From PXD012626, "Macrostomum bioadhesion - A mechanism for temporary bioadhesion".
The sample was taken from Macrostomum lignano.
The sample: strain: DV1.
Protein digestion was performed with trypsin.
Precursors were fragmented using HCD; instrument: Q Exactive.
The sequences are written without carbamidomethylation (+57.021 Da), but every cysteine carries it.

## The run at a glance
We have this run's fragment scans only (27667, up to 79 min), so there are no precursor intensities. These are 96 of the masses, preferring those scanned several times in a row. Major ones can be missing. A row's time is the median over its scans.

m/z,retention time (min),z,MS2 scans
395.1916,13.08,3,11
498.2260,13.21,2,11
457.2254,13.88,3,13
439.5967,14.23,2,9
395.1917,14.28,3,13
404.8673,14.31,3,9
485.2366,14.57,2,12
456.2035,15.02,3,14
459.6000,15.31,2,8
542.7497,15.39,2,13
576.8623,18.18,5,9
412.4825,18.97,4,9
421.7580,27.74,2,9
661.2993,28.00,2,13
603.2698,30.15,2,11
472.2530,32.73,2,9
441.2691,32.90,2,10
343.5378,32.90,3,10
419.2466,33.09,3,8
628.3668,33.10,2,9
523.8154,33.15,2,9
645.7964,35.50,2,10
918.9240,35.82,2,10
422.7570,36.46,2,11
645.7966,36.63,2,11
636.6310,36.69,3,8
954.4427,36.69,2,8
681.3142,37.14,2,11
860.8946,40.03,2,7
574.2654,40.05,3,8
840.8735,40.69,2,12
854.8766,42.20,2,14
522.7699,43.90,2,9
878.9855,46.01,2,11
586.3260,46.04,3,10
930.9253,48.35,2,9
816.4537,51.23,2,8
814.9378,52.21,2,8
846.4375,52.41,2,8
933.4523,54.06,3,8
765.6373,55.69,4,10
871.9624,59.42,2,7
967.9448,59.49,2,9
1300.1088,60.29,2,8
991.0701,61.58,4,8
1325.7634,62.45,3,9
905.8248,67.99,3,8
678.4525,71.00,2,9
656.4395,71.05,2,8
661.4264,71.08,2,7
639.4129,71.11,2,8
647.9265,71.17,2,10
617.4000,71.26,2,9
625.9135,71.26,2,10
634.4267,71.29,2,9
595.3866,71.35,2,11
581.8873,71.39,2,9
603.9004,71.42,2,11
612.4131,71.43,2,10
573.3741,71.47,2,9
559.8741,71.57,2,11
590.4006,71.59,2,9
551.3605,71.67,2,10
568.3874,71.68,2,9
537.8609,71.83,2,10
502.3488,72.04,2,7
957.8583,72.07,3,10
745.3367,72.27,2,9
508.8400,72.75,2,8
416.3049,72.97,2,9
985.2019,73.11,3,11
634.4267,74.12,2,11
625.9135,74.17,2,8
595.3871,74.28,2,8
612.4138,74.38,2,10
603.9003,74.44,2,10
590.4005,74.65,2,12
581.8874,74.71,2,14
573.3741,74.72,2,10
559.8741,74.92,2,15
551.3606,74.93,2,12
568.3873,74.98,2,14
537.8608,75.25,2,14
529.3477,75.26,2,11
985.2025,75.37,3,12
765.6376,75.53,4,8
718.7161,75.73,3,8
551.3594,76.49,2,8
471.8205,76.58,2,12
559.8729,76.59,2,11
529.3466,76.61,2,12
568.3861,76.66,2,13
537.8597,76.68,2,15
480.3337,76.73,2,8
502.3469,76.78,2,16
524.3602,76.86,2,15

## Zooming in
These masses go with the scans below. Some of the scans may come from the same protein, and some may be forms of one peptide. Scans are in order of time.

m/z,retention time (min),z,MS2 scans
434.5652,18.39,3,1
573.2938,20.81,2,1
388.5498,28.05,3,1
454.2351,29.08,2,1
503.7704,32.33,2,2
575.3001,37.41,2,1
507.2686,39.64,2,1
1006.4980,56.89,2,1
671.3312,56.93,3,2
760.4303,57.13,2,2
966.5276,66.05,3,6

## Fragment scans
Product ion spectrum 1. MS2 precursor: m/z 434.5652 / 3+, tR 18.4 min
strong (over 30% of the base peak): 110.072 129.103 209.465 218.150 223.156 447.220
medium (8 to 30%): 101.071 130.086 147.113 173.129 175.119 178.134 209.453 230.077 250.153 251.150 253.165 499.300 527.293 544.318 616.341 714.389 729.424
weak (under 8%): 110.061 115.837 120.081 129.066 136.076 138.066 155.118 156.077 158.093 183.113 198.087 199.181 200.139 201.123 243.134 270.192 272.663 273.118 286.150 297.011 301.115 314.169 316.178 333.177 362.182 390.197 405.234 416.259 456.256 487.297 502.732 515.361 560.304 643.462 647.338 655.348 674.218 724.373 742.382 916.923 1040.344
Sequences that fit: {"LREGAQSIGGDAK": "high"}
Protein: NAC-A/B domain-containing protein (A0A1I8H889)
Assigned peaks:
Q immonium	101.071
y1-H2O	129.103
y1-NH3	130.086
y1	147.113
y2-H2O	200.139
y2-NH3	201.123
y2	218.150
internal GGD	230.077
b2-NH3	253.165
b2	270.192
internal GGDA	301.115
y3	333.177
y4	390.197
y5	447.220
b4	456.256
a5	499.300
b5	527.293
y6	560.304
y7	647.338
b6	655.348
a7	714.389
b7-H2O	724.373
b7	742.382

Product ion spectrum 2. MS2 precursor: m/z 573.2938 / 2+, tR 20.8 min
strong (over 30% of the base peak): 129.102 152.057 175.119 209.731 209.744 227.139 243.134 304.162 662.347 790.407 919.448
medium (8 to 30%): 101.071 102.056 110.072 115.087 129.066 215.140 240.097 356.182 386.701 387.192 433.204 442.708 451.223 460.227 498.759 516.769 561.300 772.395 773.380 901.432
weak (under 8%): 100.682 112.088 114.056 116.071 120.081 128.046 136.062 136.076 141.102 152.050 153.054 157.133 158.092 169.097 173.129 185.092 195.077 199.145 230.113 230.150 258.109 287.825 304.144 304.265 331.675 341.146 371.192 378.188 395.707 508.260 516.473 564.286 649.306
Sequences that fit: {"(+42.01)-ALEQTKEER": "high"}
Protein: Pathogen-related protein (BOX15_Mlig025832g1, A0A267F104)
Assigned peaks:
Q immonium	101.071
E immonium	102.056
R-NH3 immonium	112.088
b1	114.056
y1-NH3	158.092
y1	175.119
a2	199.145
internal LE-CO	215.140
b2	227.139
internal QT	230.113
internal TK	230.150
internal EQ-H2O	240.097
internal LE	243.134
internal EQ	258.109
y2	304.162
y5++	331.675
b3	356.182
internal LEQ	371.192
y6-H2O++	386.701
y6-NH3++	387.192
y6++	395.707
y3	433.204
y7-H2O++	451.223
y7++	460.227
y8-NH3++	508.260
y8++	516.769
y4	561.300
parent-H2O++	564.286
y5	662.347
y6-H2O	772.395
y6-NH3	773.380
y6	790.407
y7-H2O	901.432
y7	919.448

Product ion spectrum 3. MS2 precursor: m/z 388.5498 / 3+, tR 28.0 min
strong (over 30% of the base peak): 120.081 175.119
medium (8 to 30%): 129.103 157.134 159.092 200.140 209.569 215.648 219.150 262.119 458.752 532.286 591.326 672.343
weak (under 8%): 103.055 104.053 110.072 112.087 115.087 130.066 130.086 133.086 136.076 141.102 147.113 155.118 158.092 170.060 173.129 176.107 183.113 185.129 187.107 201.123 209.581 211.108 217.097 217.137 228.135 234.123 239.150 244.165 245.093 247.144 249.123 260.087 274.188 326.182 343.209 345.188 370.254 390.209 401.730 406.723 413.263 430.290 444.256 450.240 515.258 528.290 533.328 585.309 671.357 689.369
Sequences that fit: {"VFNISGDVRR via the M+1 peak": "high"}
Protein: NAC-A/B domain-containing protein (A0A1I8H889)
Assigned peaks:
R-NH3 immonium	112.087
F immonium	120.081
y1-NH3	158.092
internal IS-CO	173.129
y1	175.119
internal IS-H2O	183.113
internal NI-CO	200.140
internal IS	201.123
y3++	215.648
a2	219.150
internal NI	228.135
internal FN-CO	234.123
b2	247.144
internal SGD	260.087
internal FN	262.119
y6++	345.188
y7++	401.730
y3-NH3	413.263
y3	430.290
y8-NH3++	450.240
y8++	458.752
y4-NH3	528.290
y9++	532.286
y5-NH3	585.309
y6-H2O	671.357
y6-NH3	672.343
y6	689.369

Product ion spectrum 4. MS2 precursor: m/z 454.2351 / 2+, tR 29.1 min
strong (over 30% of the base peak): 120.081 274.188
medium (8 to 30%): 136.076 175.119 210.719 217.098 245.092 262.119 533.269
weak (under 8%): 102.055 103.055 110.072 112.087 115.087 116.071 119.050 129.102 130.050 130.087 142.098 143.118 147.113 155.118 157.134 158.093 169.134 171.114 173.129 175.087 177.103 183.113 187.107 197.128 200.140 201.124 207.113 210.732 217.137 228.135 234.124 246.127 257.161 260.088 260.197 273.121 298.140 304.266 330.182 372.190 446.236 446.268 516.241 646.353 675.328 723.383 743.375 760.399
Sequences that fit: {"FNISGDVR": "high"}
Protein: NAC-A/B domain-containing protein (A0A1I8H889)
Assigned peaks:
R-NH3 immonium	112.087
F immonium	120.081
y1-NH3	158.093
internal IS-CO	173.129
y1	175.119
internal IS-H2O	183.113
internal NI-CO	200.140
internal IS	201.124
internal NI	228.135
a2	234.124
b2-NH3	245.092
y2-NH3	257.161
internal SGD	260.088
b2	262.119
y2	274.188
y3-NH3	372.190
y4	446.236
y5-NH3	516.241
y5	533.269
y6	646.353
y7-NH3	743.375
y7	760.399

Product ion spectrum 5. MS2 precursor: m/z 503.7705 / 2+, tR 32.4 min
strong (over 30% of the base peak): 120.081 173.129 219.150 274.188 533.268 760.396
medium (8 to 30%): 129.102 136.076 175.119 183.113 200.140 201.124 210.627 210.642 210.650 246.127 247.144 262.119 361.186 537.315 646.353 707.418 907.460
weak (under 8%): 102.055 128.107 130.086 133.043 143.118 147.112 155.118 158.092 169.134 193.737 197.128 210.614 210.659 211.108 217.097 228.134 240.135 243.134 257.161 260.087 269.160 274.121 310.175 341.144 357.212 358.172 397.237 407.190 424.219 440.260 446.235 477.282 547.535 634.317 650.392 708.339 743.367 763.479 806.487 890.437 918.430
Compared with scan 4, this peptide measures about 99.07 Da heavier. Shared peaks include that scan's y1, y2, y4, y5, y6 and y7. Shifted by that mass: scan 4's b2 to 361.186 (b3 here).
Sequences that fit: {"VFNISGDVR": "high"}
Protein: NAC-A/B domain-containing protein (A0A1I8H889)
Assigned peaks:
F immonium	120.081
y1-NH3	158.092
internal IS-CO	173.129
y1	175.119
internal IS-H2O	183.113
internal NI-CO	200.140
internal IS	201.124
a2	219.150
internal NI	228.134
b2	247.144
y2-NH3	257.161
internal SGD	260.087
internal FN	262.119
y2	274.188
b3	361.186
y4	446.235
y5	533.268
y6	646.353
y7-NH3	743.367
y7	760.396
y8-NH3	890.437
y8	907.460

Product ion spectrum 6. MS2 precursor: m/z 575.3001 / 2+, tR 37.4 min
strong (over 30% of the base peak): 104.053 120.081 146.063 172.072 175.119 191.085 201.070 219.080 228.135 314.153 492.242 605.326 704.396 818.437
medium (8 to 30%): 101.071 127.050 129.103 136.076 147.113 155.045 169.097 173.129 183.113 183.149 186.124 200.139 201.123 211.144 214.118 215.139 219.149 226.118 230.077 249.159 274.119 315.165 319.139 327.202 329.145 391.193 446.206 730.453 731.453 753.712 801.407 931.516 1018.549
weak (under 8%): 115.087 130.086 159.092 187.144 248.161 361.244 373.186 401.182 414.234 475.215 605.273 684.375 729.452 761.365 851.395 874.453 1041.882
Sequences that fit: {"MSLNVLTSER": "high"}
Protein: NAC-A/B domain-containing protein (A0A1I8H889)
Assigned peaks:
M immonium	104.053
internal SL-CO	173.129
y1	175.119
internal SL-H2O	183.113
internal NV-CO	186.124
internal LT-CO	187.144
a2	191.085
internal LN-CO	200.139
b2-H2O	201.070
internal SL	201.123
internal NV	214.118
internal LT	215.139
b2	219.080
internal LN	228.135
b3-H2O	314.153
internal SLN	315.165
internal LNV	327.202
y3-H2O	373.186
y3	391.193
internal SLNV	414.234
b4	446.206
y4-NH3	475.215
y4	492.242
y5	605.326
y6	704.396
y7-NH3	801.407
y7	818.437
y8	931.516
y9	1018.549

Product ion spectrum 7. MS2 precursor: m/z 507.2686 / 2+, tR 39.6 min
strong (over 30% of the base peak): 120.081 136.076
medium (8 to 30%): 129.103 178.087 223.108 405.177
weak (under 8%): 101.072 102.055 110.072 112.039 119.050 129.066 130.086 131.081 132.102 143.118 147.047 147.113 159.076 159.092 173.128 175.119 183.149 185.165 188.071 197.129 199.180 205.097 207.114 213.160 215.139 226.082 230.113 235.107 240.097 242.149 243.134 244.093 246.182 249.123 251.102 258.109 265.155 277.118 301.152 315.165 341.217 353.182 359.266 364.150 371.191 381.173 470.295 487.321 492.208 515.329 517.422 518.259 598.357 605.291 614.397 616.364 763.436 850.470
Sequences that fit: {"YSFEQLVK": "high"}
Protein: Uncharacterized protein (BOX15_Mlig024492g1, A0A267GIG1)
Assigned peaks:
Q immonium	101.072
E immonium	102.055
F immonium	120.081
y1-H2O	129.103
y1-NH3	130.086
Y immonium	136.076
y1	147.113
internal LV-CO	185.165
internal SF-CO	207.114
internal LV	213.160
a2	223.108
internal EQ-CO	230.113
internal SF	235.107
internal EQ-H2O	240.097
internal QL	242.149
y2	246.182
internal FE-CO	249.123
b2	251.102
internal EQ	258.109
internal FE	277.118
internal QLV	341.217
internal EQL-H2O	353.182
y3	359.266
internal SFE	364.150
internal EQL	371.191
internal FEQ	405.177
y4-NH3	470.295
y4	487.321
internal SFEQ	492.208
internal FEQL	518.259
y5-H2O	598.357
y5	616.364
y6	763.436
y7	850.470

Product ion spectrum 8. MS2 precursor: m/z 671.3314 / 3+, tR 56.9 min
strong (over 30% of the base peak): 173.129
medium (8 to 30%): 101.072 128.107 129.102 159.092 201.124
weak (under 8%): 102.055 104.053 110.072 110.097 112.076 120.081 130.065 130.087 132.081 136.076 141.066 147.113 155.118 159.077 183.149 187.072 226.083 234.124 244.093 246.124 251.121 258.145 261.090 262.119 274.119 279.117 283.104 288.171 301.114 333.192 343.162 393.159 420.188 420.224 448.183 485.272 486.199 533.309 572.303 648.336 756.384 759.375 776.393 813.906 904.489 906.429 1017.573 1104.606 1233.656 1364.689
Sequences that fit: {"TVGENFMESLKQDLSWK": "high"}
Protein: C2H2-type domain-containing protein (BOX15_Mlig024840g1, A0A267GWZ9)
Assigned peaks:
Q immonium	101.072
E immonium	102.055
M immonium	104.053
F immonium	120.081
y1-H2O	129.102
y1-NH3	130.087
y1	147.113
internal GE-CO	159.077
W immonium	159.092
a2	173.129
internal GE	187.072
b2	201.124
internal EN-H2O	226.083
internal NF-CO	234.124
internal EN	244.093
internal SW-CO	246.124
internal FM-CO	251.121
b3	258.145
internal ME	261.090
internal NF	262.119
internal SW	274.119
internal FM	279.117
internal GEN-H2O	283.104
internal GEN	301.114
y2	333.192
internal NFM	393.159
y3	420.224
internal GENF	448.183
internal LKQD	485.272
y4	533.309
y5	648.336
y12++	756.384
y6-NH3	759.375
y6	776.393
y7	904.489
y15++	906.429
y8	1017.573
y9	1104.606
y10	1233.656
y11	1364.689

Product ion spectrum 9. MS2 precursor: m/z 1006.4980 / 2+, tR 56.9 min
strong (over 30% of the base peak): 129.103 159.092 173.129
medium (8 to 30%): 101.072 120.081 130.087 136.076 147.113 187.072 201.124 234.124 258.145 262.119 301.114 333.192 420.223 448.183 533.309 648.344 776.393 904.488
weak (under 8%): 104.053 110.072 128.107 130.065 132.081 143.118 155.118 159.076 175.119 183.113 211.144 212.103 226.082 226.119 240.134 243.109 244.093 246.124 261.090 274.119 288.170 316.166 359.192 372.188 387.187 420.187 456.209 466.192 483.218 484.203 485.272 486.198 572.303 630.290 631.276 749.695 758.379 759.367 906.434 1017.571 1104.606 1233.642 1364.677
Same neutral mass as scan 8, at another charge and at about the same time. The peaks in common include scan 8's y4, y5, y6, y7, y8, y9, y10 and y15++.
Sequences that fit: {"TVGENFMESLKQDLSWK": "high"}
Protein: C2H2-type domain-containing protein (BOX15_Mlig024840g1, A0A267GWZ9)
Assigned peaks:
Q immonium	101.072
M immonium	104.053
F immonium	120.081
y1-H2O	129.103
y1-NH3	130.087
y1	147.113
internal GE-CO	159.076
W immonium	159.092
a2	173.129
b2-H2O	183.113
internal GE	187.072
b2	201.124
internal EN-H2O	226.082
internal NF-CO	234.124
b3-H2O	240.134
internal EN	244.093
internal SW-CO	246.124
b3	258.145
internal ME	261.090
internal NF	262.119
internal SW	274.119
internal GEN	301.114
y2-NH3	316.166
y2	333.192
a4	359.192
internal KQD	372.188
b4	387.187
y3	420.223
internal GENF	448.183
b5-H2O	483.218
b5-NH3	484.203
internal LKQD	485.272
y4	533.309
b6-H2O	630.290
b6-NH3	631.276
y5	648.344
y6-H2O	758.379
y6-NH3	759.367
y6	776.393
y7	904.488
y15++	906.434
y8	1017.571
y9	1104.606
y10	1233.642

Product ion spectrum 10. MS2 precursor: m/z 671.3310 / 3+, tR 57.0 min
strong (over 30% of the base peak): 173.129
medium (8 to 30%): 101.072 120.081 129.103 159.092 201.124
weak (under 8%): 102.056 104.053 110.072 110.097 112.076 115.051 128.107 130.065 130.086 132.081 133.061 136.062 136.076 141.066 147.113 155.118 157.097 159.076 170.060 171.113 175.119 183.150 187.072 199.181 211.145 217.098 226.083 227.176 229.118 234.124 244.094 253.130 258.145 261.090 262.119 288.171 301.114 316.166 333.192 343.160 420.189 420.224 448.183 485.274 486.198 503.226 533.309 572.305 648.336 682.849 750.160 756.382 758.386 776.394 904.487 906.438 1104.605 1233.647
The same precursor as scan 8 and at about the same time. Recurring here: scan 8's y4, y5, y6, y7, y9, y10, y12++ and y15++.
Sequences that fit: {"TVGENFMESLKQDLSWK": "high"}
Protein: C2H2-type domain-containing protein (BOX15_Mlig024840g1, A0A267GWZ9)
Assigned peaks:
Q immonium	101.072
E immonium	102.056
M immonium	104.053
F immonium	120.081
y1-H2O	129.103
y1-NH3	130.086
y1	147.113
internal VG	157.097
internal GE-CO	159.076
W immonium	159.092
a2	173.129
internal GE	187.072
b2	201.124
internal EN-H2O	226.083
internal DL	229.118
internal NF-CO	234.124
internal EN	244.094
b3	258.145
internal ME	261.090
internal NF	262.119
internal GEN	301.114
y2-NH3	316.166
y2	333.192
y3	420.224
internal GENF	448.183
internal LKQD	485.274
y4	533.309
y5	648.336
y11++	682.849
y12++	756.382
y6-H2O	758.386
y6	776.394
y7	904.487
y15++	906.438
y9	1104.605
y10	1233.647

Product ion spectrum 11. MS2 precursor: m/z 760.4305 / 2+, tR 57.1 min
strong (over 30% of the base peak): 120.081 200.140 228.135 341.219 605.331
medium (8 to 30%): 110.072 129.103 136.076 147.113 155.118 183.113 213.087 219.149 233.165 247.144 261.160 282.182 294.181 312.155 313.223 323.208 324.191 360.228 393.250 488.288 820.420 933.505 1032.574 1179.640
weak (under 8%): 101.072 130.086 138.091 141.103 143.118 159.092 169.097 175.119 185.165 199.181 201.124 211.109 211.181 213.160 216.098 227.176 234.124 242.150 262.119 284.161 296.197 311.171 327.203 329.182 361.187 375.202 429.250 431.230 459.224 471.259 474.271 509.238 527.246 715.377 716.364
Sequences that fit: {"NLLFVISQPDVFK": "high"}
Protein: NAC-A/B domain-containing protein (A0A1I8H889)
Assigned peaks:
Q immonium	101.072
F immonium	120.081
y1-H2O	129.103
y1-NH3	130.086
y1	147.113
internal IS-H2O	183.113
internal VI-CO	185.165
internal LL-CO	199.181
a2	200.140
internal IS	201.124
b2-NH3	211.109
internal PD	213.087
internal VI	213.160
internal SQ	216.098
internal FV-CO	219.149
internal LL	227.176
b2	228.135
internal LF-CO	233.165
internal FV	247.144
internal LF	261.160
y2	294.181
internal ISQ-H2O	311.171
internal PDV	312.155
a3	313.223
b3-H2O	323.208
b3-NH3	324.191
internal ISQ	329.182
b3	341.219
internal LFV	360.228
y3	393.250
internal PDVF	459.224
b4-NH3	471.259
b4	488.288
y5	605.331
y6-H2O	715.377
y6-NH3	716.364
y7	820.420
y8	933.505
y9	1032.574
y10	1179.640

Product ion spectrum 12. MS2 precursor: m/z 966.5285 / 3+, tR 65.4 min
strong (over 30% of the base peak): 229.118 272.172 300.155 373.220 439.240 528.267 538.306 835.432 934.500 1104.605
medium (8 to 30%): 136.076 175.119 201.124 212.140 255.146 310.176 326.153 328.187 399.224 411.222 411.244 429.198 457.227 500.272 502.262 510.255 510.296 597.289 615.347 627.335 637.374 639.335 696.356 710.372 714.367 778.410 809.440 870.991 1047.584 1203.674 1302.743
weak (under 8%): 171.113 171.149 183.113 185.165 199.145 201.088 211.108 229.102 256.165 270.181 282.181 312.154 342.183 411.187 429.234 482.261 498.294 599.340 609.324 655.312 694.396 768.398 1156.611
Sequences that fit: not identified

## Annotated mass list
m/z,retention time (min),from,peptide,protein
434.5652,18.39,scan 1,LREGAQSIGGDAK,NAC-A/B domain-containing protein (A0A1I8H889)
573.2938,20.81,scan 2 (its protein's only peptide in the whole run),(+42.01)-ALEQTKEER,Pathogen-related protein (A0A267F104) (rests on one peptide)
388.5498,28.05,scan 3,VFNISGDVRR via the M+1 peak,NAC-A/B domain-containing protein (A0A1I8H889)
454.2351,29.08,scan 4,FNISGDVR,NAC-A/B domain-containing protein (A0A1I8H889)
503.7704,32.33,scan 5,VFNISGDVR,NAC-A/B domain-containing protein (A0A1I8H889)
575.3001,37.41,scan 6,MSLNVLTSER,NAC-A/B domain-containing protein (A0A1I8H889)
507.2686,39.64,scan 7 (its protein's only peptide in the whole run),YSFEQLVK,Uncharacterized protein (A0A267GIG1) (rests on one peptide)
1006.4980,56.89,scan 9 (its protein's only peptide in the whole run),TVGENFMESLKQDLSWK,C2H2-type domain-containing protein (A0A267GWZ9) (rests on one peptide)
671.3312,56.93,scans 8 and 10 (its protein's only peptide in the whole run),TVGENFMESLKQDLSWK,C2H2-type domain-containing protein (A0A267GWZ9) (rests on one peptide)
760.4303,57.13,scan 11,NLLFVISQPDVFK,NAC-A/B domain-containing protein (A0A1I8H889)
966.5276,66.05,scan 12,unassigned,-

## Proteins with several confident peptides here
- Scans 1, 3, 4, 5, 6 and 11: 6 peptides of NAC-A/B domain-containing protein (A0A1I8H889). These scans cover residues 54-63, 69-78, 182-194 and 224-236 of its 310 residues.